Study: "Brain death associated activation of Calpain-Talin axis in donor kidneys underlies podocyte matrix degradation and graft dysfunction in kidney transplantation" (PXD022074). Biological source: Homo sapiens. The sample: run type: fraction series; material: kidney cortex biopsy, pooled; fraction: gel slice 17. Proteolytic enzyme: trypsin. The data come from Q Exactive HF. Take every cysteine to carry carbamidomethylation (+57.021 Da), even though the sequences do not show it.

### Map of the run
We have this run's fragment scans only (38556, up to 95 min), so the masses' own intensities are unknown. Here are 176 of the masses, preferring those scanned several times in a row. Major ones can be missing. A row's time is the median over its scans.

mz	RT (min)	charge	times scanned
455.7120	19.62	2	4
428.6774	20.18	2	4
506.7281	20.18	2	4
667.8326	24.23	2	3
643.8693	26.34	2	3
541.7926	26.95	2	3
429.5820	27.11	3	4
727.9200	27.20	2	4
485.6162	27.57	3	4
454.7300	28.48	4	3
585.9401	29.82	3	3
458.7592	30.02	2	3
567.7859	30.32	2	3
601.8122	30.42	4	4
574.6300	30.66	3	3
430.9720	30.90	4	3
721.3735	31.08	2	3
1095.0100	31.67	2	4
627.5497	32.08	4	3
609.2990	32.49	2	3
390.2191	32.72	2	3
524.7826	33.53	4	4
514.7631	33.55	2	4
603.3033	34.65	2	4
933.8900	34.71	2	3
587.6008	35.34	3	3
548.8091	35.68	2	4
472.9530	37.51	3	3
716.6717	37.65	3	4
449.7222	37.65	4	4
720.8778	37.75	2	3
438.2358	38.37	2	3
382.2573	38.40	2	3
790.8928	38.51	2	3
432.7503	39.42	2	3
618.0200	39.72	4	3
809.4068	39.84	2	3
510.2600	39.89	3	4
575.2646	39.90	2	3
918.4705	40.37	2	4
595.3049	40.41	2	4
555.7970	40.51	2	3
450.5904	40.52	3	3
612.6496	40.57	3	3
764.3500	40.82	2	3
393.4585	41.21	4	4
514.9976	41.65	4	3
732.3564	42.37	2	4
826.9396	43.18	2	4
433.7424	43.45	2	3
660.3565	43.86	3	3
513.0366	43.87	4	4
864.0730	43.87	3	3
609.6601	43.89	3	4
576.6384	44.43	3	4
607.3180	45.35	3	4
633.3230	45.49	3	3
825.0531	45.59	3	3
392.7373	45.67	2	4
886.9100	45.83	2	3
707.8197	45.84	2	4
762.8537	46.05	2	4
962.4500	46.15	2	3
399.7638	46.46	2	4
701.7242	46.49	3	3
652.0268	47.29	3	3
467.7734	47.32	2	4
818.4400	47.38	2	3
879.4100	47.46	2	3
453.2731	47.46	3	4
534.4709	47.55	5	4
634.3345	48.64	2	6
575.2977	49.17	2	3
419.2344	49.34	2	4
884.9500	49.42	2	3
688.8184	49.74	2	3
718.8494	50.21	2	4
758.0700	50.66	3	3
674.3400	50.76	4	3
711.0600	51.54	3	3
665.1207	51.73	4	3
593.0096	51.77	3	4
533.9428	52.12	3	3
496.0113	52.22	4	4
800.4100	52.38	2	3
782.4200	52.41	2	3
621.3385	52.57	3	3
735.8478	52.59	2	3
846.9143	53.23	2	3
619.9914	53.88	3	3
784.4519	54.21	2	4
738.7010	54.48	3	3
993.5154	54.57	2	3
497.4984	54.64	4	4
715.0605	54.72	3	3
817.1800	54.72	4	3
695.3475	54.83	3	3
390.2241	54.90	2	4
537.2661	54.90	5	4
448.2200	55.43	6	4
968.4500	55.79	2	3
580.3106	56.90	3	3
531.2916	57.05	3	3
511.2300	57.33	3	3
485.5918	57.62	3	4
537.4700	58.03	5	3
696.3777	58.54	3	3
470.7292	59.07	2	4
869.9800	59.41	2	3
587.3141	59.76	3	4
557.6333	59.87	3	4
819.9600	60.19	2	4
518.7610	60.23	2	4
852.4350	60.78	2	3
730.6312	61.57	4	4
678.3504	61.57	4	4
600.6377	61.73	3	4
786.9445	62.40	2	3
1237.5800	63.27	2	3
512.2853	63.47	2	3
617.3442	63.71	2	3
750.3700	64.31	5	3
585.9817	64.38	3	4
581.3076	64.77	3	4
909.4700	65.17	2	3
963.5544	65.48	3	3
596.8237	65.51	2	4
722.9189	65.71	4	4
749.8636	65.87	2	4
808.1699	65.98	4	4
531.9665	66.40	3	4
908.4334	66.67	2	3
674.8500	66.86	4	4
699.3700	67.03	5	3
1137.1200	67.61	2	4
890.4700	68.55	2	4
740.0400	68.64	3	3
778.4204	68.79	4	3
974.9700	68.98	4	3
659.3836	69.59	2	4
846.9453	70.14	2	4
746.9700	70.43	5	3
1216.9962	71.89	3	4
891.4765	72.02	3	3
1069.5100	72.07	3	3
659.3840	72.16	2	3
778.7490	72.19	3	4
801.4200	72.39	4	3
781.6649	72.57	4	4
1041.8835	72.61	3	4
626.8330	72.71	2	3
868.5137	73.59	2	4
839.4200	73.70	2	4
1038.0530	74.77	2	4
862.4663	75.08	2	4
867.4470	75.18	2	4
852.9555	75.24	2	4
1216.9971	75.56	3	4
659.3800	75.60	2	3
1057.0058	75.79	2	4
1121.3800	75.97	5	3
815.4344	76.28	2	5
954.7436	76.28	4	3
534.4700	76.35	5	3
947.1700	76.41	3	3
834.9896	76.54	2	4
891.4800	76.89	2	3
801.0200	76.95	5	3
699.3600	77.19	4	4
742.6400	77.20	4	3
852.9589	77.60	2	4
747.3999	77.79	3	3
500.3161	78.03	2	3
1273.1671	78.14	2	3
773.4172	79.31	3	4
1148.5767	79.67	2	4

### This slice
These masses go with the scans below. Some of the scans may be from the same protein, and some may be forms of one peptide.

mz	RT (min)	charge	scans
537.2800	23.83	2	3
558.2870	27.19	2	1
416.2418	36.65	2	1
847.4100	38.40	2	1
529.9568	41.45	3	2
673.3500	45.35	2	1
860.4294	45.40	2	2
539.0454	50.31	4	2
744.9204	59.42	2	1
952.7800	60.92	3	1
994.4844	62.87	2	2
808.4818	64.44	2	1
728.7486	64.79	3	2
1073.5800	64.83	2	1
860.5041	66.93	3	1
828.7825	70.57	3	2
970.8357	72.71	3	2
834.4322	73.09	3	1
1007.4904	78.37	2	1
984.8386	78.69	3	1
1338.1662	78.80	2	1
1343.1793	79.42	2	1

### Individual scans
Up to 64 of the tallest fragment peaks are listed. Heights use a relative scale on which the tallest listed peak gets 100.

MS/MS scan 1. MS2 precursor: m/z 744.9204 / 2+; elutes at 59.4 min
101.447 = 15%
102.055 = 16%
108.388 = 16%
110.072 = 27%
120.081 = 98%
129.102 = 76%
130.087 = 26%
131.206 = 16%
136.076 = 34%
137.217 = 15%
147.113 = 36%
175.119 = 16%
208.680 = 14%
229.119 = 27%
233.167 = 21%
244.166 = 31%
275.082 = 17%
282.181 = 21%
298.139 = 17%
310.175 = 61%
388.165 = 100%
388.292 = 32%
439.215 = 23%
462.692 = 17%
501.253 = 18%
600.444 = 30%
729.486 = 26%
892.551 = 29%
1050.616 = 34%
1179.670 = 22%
Assigned peaks:
mz,ion
147.113,y1
388.292,y3
600.444,y5
729.486,y6
892.551,y7
1050.616,y9
1179.670,y10
310.175,b3
439.215,b4
129.102,y1-H2O
130.087,y1-NH3
282.181,a3
229.119,int(VE)
102.055,E immonium
136.076,Y immonium
Sequences that fit: {"[Gln->pyro-Glu]-QVVESAYEVIKLK": "near certain, 99%"}
Protein: L-lactate dehydrogenase A chain (LDHA, P00338)

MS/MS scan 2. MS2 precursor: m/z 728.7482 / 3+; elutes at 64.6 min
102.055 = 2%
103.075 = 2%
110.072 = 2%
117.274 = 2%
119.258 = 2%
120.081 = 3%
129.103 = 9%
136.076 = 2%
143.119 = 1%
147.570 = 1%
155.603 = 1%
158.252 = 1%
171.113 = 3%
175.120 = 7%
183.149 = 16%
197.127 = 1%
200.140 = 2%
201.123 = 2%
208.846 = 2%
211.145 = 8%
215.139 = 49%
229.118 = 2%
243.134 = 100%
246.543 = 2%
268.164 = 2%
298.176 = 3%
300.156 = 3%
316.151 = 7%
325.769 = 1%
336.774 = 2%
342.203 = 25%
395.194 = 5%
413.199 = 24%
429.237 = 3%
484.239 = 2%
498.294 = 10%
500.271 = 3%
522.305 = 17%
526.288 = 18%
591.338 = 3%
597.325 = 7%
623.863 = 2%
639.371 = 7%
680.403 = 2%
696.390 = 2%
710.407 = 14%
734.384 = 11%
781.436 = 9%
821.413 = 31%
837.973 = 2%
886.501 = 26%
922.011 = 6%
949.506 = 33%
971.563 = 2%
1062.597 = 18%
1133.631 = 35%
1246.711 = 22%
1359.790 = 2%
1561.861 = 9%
Assigned peaks:
mz,ion
175.120,y1
522.305,y4
734.384,y6
821.413,y7
949.506,y8
1062.597,y9
1133.631,y10
1246.711,y11
623.863,y11^2
1359.790,y12
680.403,y12^2
1561.861,y14
781.436,y14^2
837.973,y15^2
886.501,y16^2
922.011,y17^2
971.563,y18^2
243.134,b2
342.203,b3
710.407,b7
215.139,a2
143.119,int(VA-CO)
171.113,int(VA)
183.149,int(PI-CO)
201.123,int(IS)
211.145,int(PI)
229.118,int(EV)
268.164,int(VAP)
298.176,int(PIS)
300.156,int(EVA)
316.151,int(ISD)
429.237,int(ISDI)
526.288,int(PISDI)
639.371,int(PISDII)
102.055,E immonium
120.081,F immonium
Sequences that fit: {"LEVAPISDIIAIKSPDTFVR": "near certain, 99%"}
Protein: Electron transfer flavoprotein subunit alpha, mitochondrial (ETFA, P13804)

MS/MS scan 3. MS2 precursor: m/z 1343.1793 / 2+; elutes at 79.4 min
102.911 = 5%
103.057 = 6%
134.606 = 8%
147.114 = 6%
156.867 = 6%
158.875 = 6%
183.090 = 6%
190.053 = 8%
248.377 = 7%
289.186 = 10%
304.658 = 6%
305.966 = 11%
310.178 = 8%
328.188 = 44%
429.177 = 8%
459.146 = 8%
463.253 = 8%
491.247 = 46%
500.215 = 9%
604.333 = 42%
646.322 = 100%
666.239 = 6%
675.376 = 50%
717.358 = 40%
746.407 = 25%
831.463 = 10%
Assigned peaks:
mz,ion
147.114,y1
289.186,y3
646.322,y6
717.358,y7
328.188,b3
491.247,b4
604.333,b5
675.376,b6
746.407,b7
310.178,b3-H2O
463.253,a4
429.177,int(APME)
500.215,int(PMEAA)
Sequences that fit: {"[Delta:H(2)C(2)]-TSLYLAASASAEFFADIALAPMEAAK": "toss-up, 40%", "another sequence or form": "toss-up, 60%"}
Protein: Solute carrier family 25 member 3 (SLC25A3, Q00325), if the peptide is right

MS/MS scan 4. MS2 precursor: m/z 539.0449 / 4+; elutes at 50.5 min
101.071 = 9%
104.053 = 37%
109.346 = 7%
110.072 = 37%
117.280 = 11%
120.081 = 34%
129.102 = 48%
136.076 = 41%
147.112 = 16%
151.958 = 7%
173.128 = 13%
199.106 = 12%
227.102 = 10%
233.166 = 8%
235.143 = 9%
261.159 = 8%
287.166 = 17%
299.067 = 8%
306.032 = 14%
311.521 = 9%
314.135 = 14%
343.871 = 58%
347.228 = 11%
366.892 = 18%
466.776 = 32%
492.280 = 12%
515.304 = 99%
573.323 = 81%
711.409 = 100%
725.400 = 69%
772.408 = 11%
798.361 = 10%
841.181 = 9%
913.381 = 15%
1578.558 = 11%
Assigned peaks:
mz,ion
147.112,y1
347.228,y3
573.323,y5
287.166,y5^2
466.776,b7^2
311.521,b7^3
515.304,b8^2
343.871,b8^3
725.400,b12^2
129.102,y1-H2O
235.143,a2
199.106,int(PE-CO)
227.102,int(PE)
314.135,int(PES)
104.053,M immonium
120.081,F immonium
136.076,Y immonium
Sequences that fit: {"VYFRLPRPPPPEMPESLK": "very likely, 90%"}
Protein: Solute carrier family 25 member 3 (SLC25A3, Q00325)

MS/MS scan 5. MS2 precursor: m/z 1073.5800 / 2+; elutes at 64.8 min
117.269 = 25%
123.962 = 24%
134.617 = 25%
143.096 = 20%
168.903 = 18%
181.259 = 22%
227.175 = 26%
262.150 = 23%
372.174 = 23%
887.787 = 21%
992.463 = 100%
Assigned peaks:
mz,ion
262.150,y2
992.463,y8
227.175,b2
372.174,int(LEE)
Sequences that fit: {"ILEEIDTLILPENFKDSR isolated at M+1": "toss-up, 60%", "another sequence or form": "toss-up, 40%"}
Protein: BAG family molecular chaperone regulator 1 (BAG1, Q99933), if the peptide is right

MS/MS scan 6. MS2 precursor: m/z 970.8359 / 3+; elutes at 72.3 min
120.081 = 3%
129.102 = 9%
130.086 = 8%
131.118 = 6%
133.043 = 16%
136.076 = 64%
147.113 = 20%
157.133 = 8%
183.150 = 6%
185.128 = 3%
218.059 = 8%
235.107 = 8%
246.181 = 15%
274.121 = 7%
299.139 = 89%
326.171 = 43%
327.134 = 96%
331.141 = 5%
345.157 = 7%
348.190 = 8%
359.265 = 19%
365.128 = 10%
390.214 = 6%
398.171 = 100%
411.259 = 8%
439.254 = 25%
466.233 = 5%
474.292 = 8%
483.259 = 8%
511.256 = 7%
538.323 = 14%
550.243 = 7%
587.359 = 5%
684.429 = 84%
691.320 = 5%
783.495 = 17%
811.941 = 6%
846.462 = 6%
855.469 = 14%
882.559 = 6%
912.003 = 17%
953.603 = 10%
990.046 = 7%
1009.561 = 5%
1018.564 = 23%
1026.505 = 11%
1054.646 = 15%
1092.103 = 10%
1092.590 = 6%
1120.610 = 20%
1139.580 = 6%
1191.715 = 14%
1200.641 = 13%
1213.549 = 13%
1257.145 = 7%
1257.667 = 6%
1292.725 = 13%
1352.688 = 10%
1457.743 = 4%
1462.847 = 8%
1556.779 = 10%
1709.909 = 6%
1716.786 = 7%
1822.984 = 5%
Assigned peaks:
mz,ion
147.113,y1
246.181,y2
359.265,y3
474.292,y4
684.429,y6
783.495,y7
882.559,y8
953.603,y9
1054.646,y10
1191.715,y11
1462.847,y14
811.941,y15^2
1709.909,y16
855.469,y16^2
1822.984,y17
912.003,y17^2
990.046,y19^2
1018.564,y20^2
1092.103,y21^2
1120.610,y22^2
1200.641,y23^2
1257.145,y24^2
327.134,b2
398.171,b3
511.256,b4
129.102,y1-H2O
130.086,y1-NH3
587.359,y11-H2O^2
846.462,y16-H2O^2
1009.561,y20-H2O^2
299.139,a2
483.259,a4
157.133,int(AL-CO)
185.128,int(AL)
218.059,int(CG)
235.107,int(YA)
274.121,int(LC)
326.171,int(PLD)
331.141,int(LCG)
345.157,int(ALC)
348.190,int(YAL)
365.128,int(CGF)
439.254,int(PLDL)
538.323,int(PLDLV)
120.081,F immonium
133.043,C(cam) immonium
136.076,Y immonium
Sequences that fit: {"YYALCGFGGVLSCGLTHTAVVPLDLVK": "near certain, 99%"}
Protein: a variant or close relative of Solute carrier family 25 member 3 (SLC25A3, Q00325)

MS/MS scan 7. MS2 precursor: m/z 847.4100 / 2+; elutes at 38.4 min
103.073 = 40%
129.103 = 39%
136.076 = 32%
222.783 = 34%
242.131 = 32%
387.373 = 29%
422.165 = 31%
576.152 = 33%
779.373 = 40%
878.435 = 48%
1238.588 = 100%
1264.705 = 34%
Assigned peaks:
mz,ion
422.165,y3
779.373,y7
878.435,y8
1238.588,y11
129.103,y1-H2O
Sequences that fit: {"LGGEVSCLVAGTKCDK": "very likely, 90%"}
Protein: Electron transfer flavoprotein subunit alpha, mitochondrial (ETFA, P13804)

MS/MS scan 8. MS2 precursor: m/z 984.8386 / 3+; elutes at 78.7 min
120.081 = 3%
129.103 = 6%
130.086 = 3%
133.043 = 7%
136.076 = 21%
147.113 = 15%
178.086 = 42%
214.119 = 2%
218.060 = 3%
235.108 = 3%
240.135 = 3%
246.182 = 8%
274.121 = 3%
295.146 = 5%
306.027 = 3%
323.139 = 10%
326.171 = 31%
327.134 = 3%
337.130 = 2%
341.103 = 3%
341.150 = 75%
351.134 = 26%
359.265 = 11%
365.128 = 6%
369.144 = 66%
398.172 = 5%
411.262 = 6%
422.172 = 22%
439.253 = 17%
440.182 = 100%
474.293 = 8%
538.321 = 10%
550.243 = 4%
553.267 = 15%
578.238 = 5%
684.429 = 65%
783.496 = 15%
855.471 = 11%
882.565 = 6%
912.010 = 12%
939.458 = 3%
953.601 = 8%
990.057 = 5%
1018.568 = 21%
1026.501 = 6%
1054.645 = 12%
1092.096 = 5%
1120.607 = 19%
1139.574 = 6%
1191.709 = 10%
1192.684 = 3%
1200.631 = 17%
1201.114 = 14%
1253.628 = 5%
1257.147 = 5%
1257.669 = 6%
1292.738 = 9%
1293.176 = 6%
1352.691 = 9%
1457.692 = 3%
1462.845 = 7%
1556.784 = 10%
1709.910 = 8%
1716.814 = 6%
Compared with scan 6, the neutral mass is about 42.01 Da heavier. Recurring here: scan 6's y16, y16^2, y17^2, y19^2, y20^2, y21^2, y22^2 and y23^2. Shifted by that mass: scan 6's b2 to 369.144, b3 to 440.182, b4 to 553.267.
Assigned peaks:
mz,ion
147.113,y1
246.182,y2
359.265,y3
474.293,y4
684.429,y6
783.496,y7
882.565,y8
953.601,y9
1054.645,y10
1191.709,y11
1462.845,y14
1709.910,y16
855.471,y16^2
912.010,y17^2
990.057,y19^2
1018.568,y20^2
1092.096,y21^2
1120.607,y22^2
1200.631,y23^2
369.144,b2
440.182,b3
553.267,b4
129.103,y1-H2O
130.086,y1-NH3
351.134,b2-H2O
422.172,b3-H2O
178.086,a1
341.150,a2
214.119,int(GGV)
218.060,int(CG)
235.108,int(YA)
274.121,int(LC)
326.171,int(PLD)
365.128,int(CGF)
439.253,int(PLDL)
538.321,int(PLDLV)
120.081,F immonium
133.043,C(cam) immonium
136.076,Y immonium
Sequences that fit: {"[Acetyl]-YYALCGFGGVLSCGLTHTAVVPLDLVK": "very likely, 85%", "another sequence or form": "long shot, 15%"}
Protein: a variant or close relative of Solute carrier family 25 member 3 (SLC25A3, Q00325)

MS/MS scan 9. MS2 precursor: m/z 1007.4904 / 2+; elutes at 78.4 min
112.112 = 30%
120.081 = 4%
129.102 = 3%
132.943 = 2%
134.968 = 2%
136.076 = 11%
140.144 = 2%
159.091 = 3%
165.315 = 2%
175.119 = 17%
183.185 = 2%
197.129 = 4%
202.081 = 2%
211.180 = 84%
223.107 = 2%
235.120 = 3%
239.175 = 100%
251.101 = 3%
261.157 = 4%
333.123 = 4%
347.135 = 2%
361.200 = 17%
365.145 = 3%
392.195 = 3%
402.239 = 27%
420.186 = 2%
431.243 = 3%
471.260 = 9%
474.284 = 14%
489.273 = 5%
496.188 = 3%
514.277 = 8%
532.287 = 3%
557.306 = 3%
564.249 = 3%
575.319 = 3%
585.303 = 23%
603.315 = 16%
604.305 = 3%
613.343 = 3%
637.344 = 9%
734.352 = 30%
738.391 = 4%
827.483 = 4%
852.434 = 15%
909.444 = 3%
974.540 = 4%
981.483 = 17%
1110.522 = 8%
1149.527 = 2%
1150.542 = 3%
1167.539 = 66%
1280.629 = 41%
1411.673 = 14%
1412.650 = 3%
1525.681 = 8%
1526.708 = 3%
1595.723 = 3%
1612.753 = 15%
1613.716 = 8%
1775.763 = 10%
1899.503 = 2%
Assigned peaks:
mz,ion
175.119,y1
361.200,y2
474.284,y3
637.344,y4
738.391,y5
852.434,y6
981.483,y7
1110.522,y8
1167.539,y9
1280.629,y10
1411.673,y11
1612.753,y13
239.175,b2
402.239,b3
489.273,b4
603.315,b5
734.352,b6
1149.527,y9-H2O
1595.723,y13-NH3
471.260,b4-H2O
585.303,b5-H2O
211.180,a2
575.319,a5
202.081,int(SN)
223.107,int(YS-CO)
251.101,int(YS)
333.123,int(SNM)
347.135,int(YSN-H2O)
365.145,int(YSN)
496.188,int(YSNM)
136.076,Y immonium
159.091,W immonium
Sequences that fit: {"[Delta:H(2)C(2)]-VLYSNMLGEENTYLWR": "very likely, 90%"}
Protein: Solute carrier family 25 member 3 (SLC25A3, Q00325)

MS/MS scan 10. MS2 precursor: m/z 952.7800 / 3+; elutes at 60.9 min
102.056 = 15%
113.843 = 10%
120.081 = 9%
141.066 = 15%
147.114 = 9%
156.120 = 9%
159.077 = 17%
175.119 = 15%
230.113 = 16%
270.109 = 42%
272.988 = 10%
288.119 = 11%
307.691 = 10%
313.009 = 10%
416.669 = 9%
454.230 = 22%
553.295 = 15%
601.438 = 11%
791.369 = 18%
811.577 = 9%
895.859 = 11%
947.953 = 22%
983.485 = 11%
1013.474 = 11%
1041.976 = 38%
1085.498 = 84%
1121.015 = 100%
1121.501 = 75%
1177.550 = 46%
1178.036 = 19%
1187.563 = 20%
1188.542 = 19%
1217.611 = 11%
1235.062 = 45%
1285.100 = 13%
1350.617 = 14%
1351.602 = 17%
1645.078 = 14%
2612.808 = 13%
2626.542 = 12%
Assigned peaks:
mz,ion
175.119,y1
791.369,y13^2
947.953,y16^2
1013.474,y17^2
1041.976,y18^2
1085.498,y19^2
1121.015,y20^2
1177.550,y21^2
1235.062,y22^2
159.077,b2
288.119,b3
141.066,b2-H2O
270.109,b3-H2O
102.056,E immonium
Sequences that fit: {"GTEVDIASGMAIEGMCYAQNIPTRDR isolated at M+1": "very likely, 90%"}
Protein: Enoyl-CoA hydratase domain-containing protein 2, mitochondrial (ECHDC2, Q86YB7)

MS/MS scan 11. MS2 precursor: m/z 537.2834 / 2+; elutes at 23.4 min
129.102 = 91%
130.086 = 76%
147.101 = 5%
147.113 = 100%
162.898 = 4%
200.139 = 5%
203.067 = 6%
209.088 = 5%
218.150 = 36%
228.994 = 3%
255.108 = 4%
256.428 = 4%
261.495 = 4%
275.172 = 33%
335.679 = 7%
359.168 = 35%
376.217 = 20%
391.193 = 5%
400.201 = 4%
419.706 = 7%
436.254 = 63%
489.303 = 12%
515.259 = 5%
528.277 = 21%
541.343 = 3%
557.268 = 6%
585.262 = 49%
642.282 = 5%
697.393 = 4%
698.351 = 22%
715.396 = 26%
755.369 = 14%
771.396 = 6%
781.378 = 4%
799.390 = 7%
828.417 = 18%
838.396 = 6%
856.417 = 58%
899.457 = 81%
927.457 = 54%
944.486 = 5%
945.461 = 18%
Assigned peaks:
mz,ion
147.113,y1
218.150,y2
275.172,y3
376.217,y4
489.303,y5
715.396,y7
436.254,y8^2
203.067,b2
359.168,b3
585.262,b5
698.351,b6
799.390,b7
400.201,b7^2
856.417,b8
927.457,b9
129.102,y1-H2O
130.086,y1-NH3
200.139,y2-H2O
697.393,y7-H2O
781.378,b7-H2O
391.193,b7-H2O^2
419.706,b8-H2O^2
557.268,a5
771.396,a7
828.417,a8
899.457,a9
528.277,p-H2O^2
Sequences that fit: {"SDRPELTGAK": "near certain, 99%"}
Protein: Electron transfer flavoprotein subunit alpha, mitochondrial (ETFA, P13804)

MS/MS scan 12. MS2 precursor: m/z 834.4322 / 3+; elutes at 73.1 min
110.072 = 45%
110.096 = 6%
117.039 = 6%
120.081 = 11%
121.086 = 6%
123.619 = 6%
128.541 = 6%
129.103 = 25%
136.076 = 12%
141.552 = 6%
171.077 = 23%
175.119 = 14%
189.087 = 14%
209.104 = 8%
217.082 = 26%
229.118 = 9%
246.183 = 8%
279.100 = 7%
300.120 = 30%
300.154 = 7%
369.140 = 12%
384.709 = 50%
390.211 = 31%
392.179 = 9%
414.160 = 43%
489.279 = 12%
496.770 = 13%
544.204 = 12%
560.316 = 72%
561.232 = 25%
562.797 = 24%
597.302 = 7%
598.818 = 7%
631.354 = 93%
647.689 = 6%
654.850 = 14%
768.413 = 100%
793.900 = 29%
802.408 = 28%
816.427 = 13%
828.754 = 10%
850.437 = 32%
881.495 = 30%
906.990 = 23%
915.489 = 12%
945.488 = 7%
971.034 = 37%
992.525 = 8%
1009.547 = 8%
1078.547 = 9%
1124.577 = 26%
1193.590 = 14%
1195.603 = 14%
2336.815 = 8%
Assigned peaks:
mz,ion
175.119,y1
390.211,y4
489.279,y5
560.316,y6
631.354,y7
768.413,y8
384.709,y8^2
881.495,y9
1009.547,y10
1124.577,y11
562.797,y11^2
1195.603,y12
654.850,y13^2
793.900,y15^2
850.437,y16^2
906.990,y17^2
971.034,y18^2
171.077,b2
300.120,b3
414.160,b4
561.232,b5
802.408,b7
915.489,b8
1078.547,b9
1193.590,b10
597.302,b10^2
992.525,y10-NH3
496.770,y10-NH3^2
544.204,b5-NH3
828.754,p-NH3^3
209.104,int(HA)
229.118,int(DL)
279.100,int(YD)
300.154,int(DLA)
392.179,int(LYD)
110.072,H immonium
120.081,F immonium
136.076,Y immonium
Sequences that fit: {"[Delta:H(2)C(2)]-SGENFKLLYDLADQLHAAVGASR": "very likely, 85%", "another sequence or form": "long shot, 15%"}
Protein: Electron transfer flavoprotein subunit alpha, mitochondrial (ETFA, P13804)

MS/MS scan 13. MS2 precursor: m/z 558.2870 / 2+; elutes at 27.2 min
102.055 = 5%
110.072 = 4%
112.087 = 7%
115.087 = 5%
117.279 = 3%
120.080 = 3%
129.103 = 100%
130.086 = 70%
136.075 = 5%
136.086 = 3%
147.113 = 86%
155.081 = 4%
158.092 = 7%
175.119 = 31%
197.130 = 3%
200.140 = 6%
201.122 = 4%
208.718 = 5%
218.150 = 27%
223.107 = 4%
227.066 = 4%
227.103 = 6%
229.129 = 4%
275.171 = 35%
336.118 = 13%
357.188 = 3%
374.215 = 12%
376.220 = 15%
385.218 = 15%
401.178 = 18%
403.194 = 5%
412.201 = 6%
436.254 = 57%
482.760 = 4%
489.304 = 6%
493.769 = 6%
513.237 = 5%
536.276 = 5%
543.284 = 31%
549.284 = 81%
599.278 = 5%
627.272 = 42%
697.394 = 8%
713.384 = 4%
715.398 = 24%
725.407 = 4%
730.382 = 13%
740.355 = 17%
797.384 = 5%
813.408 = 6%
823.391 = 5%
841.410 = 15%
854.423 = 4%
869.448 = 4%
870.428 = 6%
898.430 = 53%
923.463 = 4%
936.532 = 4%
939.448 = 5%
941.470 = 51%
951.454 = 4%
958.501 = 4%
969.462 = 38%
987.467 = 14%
Relative to scan 11, this peptide measures about 42.01 Da heavier. Recurring here: scan 11's y1, y2, y3, y4, y5, y7 and y8^2. Shifted by that mass: that scan's b3 to 401.178, b5 to 627.272, b6 to 740.355, b7 to 841.410, b8 to 898.430.
Assigned peaks:
mz,ion
147.113,y1
218.150,y2
275.171,y3
376.220,y4
489.304,y5
715.398,y7
436.254,y8^2
493.769,y9^2
401.178,b3
627.272,b5
740.355,b6
841.410,b7
898.430,b8
969.462,b9
129.103,y1-H2O
130.086,y1-NH3
200.140,y2-H2O
201.122,y2-NH3
697.394,y7-H2O
227.066,b2-H2O
823.391,b7-H2O
412.201,b7-H2O^2
951.454,b9-H2O
102.055,a1
599.278,a5
813.408,a7
870.428,a8
941.470,a9
549.284,p-H2O^2
227.103,int(PE)
112.087,R-NH3 immonium
Sequences that fit: {"[Acetyl]-SDRPELTGAK": "very likely, 90%"}
Protein: Electron transfer flavoprotein subunit alpha, mitochondrial (ETFA, P13804)

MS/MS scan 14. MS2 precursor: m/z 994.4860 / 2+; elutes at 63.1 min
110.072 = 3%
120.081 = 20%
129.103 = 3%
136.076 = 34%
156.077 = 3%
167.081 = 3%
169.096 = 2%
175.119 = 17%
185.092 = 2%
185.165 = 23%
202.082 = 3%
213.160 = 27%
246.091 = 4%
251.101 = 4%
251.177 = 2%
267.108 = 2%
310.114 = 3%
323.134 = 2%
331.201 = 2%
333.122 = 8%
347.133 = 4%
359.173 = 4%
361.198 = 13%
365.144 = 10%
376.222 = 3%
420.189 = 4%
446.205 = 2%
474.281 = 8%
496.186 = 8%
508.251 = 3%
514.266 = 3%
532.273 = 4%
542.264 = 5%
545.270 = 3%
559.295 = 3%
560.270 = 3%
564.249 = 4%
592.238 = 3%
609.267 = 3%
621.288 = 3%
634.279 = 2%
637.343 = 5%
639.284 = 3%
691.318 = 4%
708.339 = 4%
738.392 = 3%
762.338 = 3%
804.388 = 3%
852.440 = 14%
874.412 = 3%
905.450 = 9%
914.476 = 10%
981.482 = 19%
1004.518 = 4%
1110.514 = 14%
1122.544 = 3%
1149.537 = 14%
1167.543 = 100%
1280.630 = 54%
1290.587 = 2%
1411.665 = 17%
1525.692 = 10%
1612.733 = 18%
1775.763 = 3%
Relative to scan 9, the neutral mass is about 26.01 Da lighter. Shared peaks include scan 9's y5, y6, y7, y8, y9, y10, y11 and y13. Shifted by that mass: scan 9's b2 to 213.160, b3 to 376.222, b6 to 708.339.
Assigned peaks:
mz,ion
175.119,y1
361.198,y2
474.281,y3
637.343,y4
738.392,y5
852.440,y6
981.482,y7
1110.514,y8
1167.543,y9
1280.630,y10
1411.665,y11
1525.692,y12
1612.733,y13
213.160,b2
376.222,b3
708.339,b6
1149.537,y9-H2O
559.295,b5-H2O
560.270,b5-NH3
691.318,b6-NH3
804.388,b7-NH3
185.165,a2
202.082,int(SN)
246.091,int(NM)
251.101,int(YS)
333.122,int(SNM)
347.133,int(YSN-H2O)
359.173,int(NML)
365.144,int(YSN)
446.205,int(SNML)
496.186,int(YSNM)
136.076,Y immonium
Sequences that fit: {"VLYSNMLGEENTYLWR": "near certain, 99%"}
Protein: Solute carrier family 25 member 3 (SLC25A3, Q00325)

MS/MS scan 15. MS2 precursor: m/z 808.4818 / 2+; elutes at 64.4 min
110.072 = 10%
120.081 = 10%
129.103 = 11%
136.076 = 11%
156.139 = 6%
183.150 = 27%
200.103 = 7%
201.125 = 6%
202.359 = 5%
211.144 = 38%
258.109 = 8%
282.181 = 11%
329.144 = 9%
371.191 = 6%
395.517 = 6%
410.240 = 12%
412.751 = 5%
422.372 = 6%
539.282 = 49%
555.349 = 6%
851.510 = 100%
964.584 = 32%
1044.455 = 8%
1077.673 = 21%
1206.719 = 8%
Assigned peaks:
mz,ion
851.510,y8
964.584,y9
1077.673,y10
1206.719,y11
211.144,b2
282.181,b3
410.240,b4
539.282,b5
183.150,a2
200.103,int(AQ)
258.109,int(QE)
329.144,int(AQE)
371.191,int(QEI)
Sequences that fit: {"[Delta:H(2)C(2)]-ALAQEILPQAPIAVR": "toss-up, 40%", "another sequence or form": "toss-up, 60%"}
Protein: Enoyl-CoA hydratase domain-containing protein 2, mitochondrial (ECHDC2, Q86YB7), if the peptide is right

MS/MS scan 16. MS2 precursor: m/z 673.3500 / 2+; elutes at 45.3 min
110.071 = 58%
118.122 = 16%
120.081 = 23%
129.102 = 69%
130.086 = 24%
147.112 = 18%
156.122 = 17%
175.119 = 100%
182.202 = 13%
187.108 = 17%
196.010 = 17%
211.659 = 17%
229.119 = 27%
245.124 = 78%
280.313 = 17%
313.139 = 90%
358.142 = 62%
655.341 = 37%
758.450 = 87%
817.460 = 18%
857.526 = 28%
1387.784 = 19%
Assigned peaks: no assignments
Sequences that fit: none found

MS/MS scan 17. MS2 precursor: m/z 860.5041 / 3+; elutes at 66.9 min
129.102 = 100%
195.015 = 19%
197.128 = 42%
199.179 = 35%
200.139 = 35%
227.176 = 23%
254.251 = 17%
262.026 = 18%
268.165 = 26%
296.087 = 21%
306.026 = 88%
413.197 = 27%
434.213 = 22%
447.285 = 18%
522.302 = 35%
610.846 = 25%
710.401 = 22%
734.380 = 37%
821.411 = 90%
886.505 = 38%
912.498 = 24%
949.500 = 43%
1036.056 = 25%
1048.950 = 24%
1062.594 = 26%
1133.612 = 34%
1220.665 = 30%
Assigned peaks:
mz,ion
522.302,y4
734.380,y6
821.411,y7
949.500,y8
1062.594,y9
1133.612,y10
886.505,y16^2
1036.056,y19^2
197.128,b2
268.165,b3
1220.665,b12
610.846,b12^2
199.179,int(II-CO)
200.139,int(AK)
227.176,int(II)
Sequences that fit: {"[Delta:H(2)C(2)]-VAAKLEVAPISDIIAIKSPDTFVR": "long shot, 35%", "another sequence or form": "likely, 65%"}
Protein: Electron transfer flavoprotein subunit alpha, mitochondrial (ETFA, P13804), if the peptide is right

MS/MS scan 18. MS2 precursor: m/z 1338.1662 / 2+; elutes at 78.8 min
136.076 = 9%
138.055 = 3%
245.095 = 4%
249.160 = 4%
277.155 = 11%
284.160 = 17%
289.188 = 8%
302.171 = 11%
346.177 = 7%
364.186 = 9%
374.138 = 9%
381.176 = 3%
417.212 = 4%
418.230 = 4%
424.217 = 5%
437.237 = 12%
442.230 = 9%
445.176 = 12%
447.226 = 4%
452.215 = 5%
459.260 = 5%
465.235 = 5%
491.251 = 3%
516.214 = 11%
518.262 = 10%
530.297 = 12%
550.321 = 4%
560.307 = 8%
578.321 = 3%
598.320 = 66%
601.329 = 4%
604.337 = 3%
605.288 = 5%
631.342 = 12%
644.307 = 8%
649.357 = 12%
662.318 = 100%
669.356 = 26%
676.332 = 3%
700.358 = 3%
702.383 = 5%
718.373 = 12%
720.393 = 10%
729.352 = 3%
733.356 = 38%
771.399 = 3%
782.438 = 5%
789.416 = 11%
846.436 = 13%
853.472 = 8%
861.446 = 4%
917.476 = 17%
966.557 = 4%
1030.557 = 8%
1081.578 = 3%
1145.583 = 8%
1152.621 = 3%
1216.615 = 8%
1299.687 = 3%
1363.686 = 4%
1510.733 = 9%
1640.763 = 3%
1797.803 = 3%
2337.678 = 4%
Assigned peaks:
mz,ion
289.188,y3
418.230,y4
662.318,y6
733.356,y7
846.436,y8
917.476,y9
1030.557,y10
1145.583,y11
1216.615,y12
1363.686,y13
302.171,b3
465.235,b4
578.321,b5
649.357,b6
720.393,b7
598.320,y6-CH4SO
644.307,y6-H2O
669.356,y7-CH4SO
782.438,y8-CH4SO
853.472,y9-CH4SO
966.557,y10-CH4SO
1152.621,y12-CH4SO
1299.687,y13-CH4SO
284.160,b3-H2O
447.226,b4-H2O
560.307,b5-H2O
631.342,b6-H2O
702.383,b7-H2O
789.416,b8-H2O
437.237,a4
550.321,a5
245.095,int(PM[Oxidation])
249.160,int(LY-CO)
277.155,int(LY)
346.177,int(SLY-H2O)
364.186,int(SLY)
374.138,int(PM[Oxidation]E)
445.176,int(APM[Oxidation]E)
516.214,int(PM[Oxidation]EAA)
136.076,Y immonium
Sequences that fit: {"TSLYLAASASAEFFADIALAPM[Oxidation]EAAK": "near certain, 99%"}
Protein: Solute carrier family 25 member 3 (SLC25A3, Q00325)

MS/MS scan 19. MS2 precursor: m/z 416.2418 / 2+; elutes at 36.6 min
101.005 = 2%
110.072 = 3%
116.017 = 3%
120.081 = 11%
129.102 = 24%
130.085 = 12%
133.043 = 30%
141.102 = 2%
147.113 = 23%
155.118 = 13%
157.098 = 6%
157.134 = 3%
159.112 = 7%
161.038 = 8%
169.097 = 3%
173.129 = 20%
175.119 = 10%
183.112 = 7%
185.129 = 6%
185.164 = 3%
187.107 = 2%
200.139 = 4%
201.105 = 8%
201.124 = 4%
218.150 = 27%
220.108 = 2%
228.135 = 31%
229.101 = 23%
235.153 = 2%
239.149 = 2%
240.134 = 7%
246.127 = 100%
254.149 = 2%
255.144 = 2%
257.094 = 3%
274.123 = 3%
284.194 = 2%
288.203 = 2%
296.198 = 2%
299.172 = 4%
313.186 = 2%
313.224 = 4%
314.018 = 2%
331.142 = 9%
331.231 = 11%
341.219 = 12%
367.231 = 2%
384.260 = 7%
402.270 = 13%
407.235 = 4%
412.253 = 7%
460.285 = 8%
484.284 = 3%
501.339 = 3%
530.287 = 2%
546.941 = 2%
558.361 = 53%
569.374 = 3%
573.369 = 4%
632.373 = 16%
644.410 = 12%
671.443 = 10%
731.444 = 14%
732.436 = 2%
Assigned peaks:
mz,ion
147.113,y1
218.150,y2
331.231,y3
402.270,y4
501.339,y5
558.361,y6
671.443,y7
274.123,b2
331.142,b3
129.102,y1-H2O
130.085,y1-NH3
200.139,y2-H2O
201.124,y2-NH3
313.224,y3-H2O
384.260,y4-H2O
133.043,a1
246.127,a2
407.235,p-H2O^2
157.098,int(GV)
157.134,int(AL-CO)
185.129,int(AL)
228.135,int(GVA)
284.194,int(VAL)
341.219,int(LGVA)
Sequences that fit: {"CLGVALAK": "near certain, 99%"}
Protein: Enoyl-CoA hydratase domain-containing protein 2, mitochondrial (ECHDC2, Q86YB7)

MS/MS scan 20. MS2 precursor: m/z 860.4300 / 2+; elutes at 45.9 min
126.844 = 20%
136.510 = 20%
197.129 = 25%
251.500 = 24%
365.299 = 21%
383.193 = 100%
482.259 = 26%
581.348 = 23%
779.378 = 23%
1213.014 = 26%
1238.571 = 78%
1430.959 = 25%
Assigned peaks:
mz,ion
779.378,y7
1238.571,y11
197.129,b2
383.193,b4
482.259,b5
Sequences that fit: {"[Delta:H(2)C(2)]-LGGEVSCLVAGTKCDK": "toss-up, 40%", "another sequence or form": "toss-up, 60%"}
Protein: Electron transfer flavoprotein subunit alpha, mitochondrial (ETFA, P13804), if the peptide is right

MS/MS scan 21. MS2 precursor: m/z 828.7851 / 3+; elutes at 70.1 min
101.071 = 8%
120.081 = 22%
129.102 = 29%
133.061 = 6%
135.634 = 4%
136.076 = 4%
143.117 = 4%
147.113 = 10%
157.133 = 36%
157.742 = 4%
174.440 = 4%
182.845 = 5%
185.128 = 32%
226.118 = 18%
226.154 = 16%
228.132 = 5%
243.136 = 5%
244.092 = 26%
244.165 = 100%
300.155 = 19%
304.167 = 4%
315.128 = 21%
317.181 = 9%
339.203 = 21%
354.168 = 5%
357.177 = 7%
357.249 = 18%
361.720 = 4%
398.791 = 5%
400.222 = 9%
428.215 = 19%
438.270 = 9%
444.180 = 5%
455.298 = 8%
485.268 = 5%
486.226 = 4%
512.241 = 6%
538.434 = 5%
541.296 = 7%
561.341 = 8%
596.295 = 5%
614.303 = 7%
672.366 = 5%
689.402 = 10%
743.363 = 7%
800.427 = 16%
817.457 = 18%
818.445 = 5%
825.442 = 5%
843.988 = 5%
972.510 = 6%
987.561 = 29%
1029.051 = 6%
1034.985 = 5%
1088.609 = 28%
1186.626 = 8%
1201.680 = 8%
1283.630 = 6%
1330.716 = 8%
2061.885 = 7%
Assigned peaks:
mz,ion
147.113,y1
244.165,y2
357.249,y3
561.341,y5
689.402,y6
817.457,y7
987.561,y9
1088.609,y10
1201.680,y11
1330.716,y12
972.510,y17^2
1029.051,y18^2
185.128,b2
300.155,b3
428.215,b4
541.296,b5
1283.630,b11
129.102,y1-H2O
226.154,y2-H2O
672.366,y6-NH3
800.427,y7-NH3
825.442,b15-H2O^2
157.133,a2
228.132,int(LN)
243.136,int(LE)
244.092,int(DQ)
315.128,int(ADQ)
357.177,int(DQL)
485.268,int(ELNK)
101.071,Q immonium
120.081,F immonium
Sequences that fit: {"IADQLEELNKELTGIQQGFLPK": "near certain, 99%"}
Protein: BAG family molecular chaperone regulator 1 (BAG1, Q99933)

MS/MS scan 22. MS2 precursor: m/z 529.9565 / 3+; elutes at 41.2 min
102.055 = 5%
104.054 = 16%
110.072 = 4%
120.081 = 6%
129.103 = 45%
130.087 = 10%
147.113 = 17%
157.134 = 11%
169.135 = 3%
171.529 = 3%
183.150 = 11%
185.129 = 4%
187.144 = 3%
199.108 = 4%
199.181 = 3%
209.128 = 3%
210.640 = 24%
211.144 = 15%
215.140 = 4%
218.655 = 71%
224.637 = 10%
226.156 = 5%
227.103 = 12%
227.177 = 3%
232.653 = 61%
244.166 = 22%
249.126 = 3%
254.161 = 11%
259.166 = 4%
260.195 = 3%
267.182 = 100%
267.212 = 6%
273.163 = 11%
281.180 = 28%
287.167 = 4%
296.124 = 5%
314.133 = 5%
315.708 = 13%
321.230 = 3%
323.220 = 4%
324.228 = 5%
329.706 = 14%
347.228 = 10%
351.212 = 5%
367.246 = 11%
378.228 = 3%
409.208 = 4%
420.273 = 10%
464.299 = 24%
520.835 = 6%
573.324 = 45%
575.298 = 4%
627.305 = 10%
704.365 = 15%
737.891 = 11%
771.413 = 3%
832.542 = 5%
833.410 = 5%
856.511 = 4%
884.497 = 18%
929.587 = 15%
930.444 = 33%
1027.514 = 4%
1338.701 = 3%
Relative to scan 4, this peptide measures about 565.30 Da lighter. Shared peaks include scan 4's y1, y3, y5 and y5^2. Shifted by that mass, divided by the ion's charge: scan 4's b8^2 to 232.653 (b4^2 here).
Assigned peaks:
mz,ion
147.113,y1
260.195,y2
347.228,y3
573.324,y5
287.167,y5^2
704.365,y6
833.410,y7
1027.514,y9
737.891,y13^2
211.144,b2
367.246,b3
464.299,b4
232.653,b4^2
281.180,b5^2
329.706,b6^2
884.497,b8
129.103,y1-H2O
130.087,y1-NH3
183.150,a2
856.511,a8
199.108,int(PE-CO)
227.103,int(PE)
254.161,int(PR)
296.124,int(PES-H2O)
314.133,int(PES)
351.212,int(PRP)
102.055,E immonium
104.054,M immonium
Sequences that fit: {"LPRPPPPEMPESLK": "near certain, 99%"}
Protein: Solute carrier family 25 member 3 (SLC25A3, Q00325)

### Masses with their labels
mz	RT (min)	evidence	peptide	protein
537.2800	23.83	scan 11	SDRPELTGAK	ETFA
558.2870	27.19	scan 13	[Acetyl]-SDRPELTGAK	ETFA
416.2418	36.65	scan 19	CLGVALAK	ECHDC2
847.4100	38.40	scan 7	LGGEVSCLVAGTKCDK	ETFA
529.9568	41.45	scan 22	LPRPPPPEMPESLK	SLC25A3
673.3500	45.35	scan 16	no label	-
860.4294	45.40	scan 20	[Delta:H(2)C(2)]-LGGEVSCLVAGTKCDK (only a guess)	ETFA, if the peptide is right
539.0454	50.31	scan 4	VYFRLPRPPPPEMPESLK	SLC25A3
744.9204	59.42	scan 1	[Gln->pyro-Glu]-QVVESAYEVIKLK	LDHA
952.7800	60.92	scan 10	GTEVDIASGMAIEGMCYAQNIPTRDR isolated at M+1	ECHDC2
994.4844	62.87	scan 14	VLYSNMLGEENTYLWR	SLC25A3
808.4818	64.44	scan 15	[Delta:H(2)C(2)]-ALAQEILPQAPIAVR (only a guess)	ECHDC2, if the peptide is right
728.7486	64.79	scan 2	LEVAPISDIIAIKSPDTFVR	ETFA
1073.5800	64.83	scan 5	ILEEIDTLILPENFKDSR isolated at M+1 (uncertain)	BAG1, if the peptide is right
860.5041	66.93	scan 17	[Delta:H(2)C(2)]-VAAKLEVAPISDIIAIKSPDTFVR (only a guess)	ETFA, if the peptide is right
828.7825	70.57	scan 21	IADQLEELNKELTGIQQGFLPK	BAG1
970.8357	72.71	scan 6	YYALCGFGGVLSCGLTHTAVVPLDLVK	a variant or close relative of SLC25A3
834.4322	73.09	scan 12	[Delta:H(2)C(2)]-SGENFKLLYDLADQLHAAVGASR	ETFA
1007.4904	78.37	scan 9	[Delta:H(2)C(2)]-VLYSNMLGEENTYLWR	SLC25A3
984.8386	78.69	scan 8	[Acetyl]-YYALCGFGGVLSCGLTHTAVVPLDLVK	a variant or close relative of SLC25A3
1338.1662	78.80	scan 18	TSLYLAASASAEFFADIALAPM[Oxidation]EAAK	SLC25A3
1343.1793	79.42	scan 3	[Delta:H(2)C(2)]-TSLYLAASASAEFFADIALAPMEAAK (only a guess)	SLC25A3, if the peptide is right

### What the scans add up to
- Scans 2, 7, 11, 12 and 13: 4 peptides of Electron transfer flavoprotein subunit alpha, mitochondrial (ETFA, P13804). These scans cover residues 47-62, 127-146, 207-216 and 227-249 of its 333 residues. Scans 17 and 20 may belong here too.
- Scans 4, 6, 8, 9, 14, 18 and 22: 5 peptides of Solute carrier family 25 member 3 (SLC25A3, Q00325) or of its close relatives. Scan 3 may belong here too.
- Scans 10 and 19: 2 peptides of Enoyl-CoA hydratase domain-containing protein 2, mitochondrial (ECHDC2, Q86YB7). These scans cover residues 180-187 and 249-274 of its 292 residues. Scan 15 may belong here too.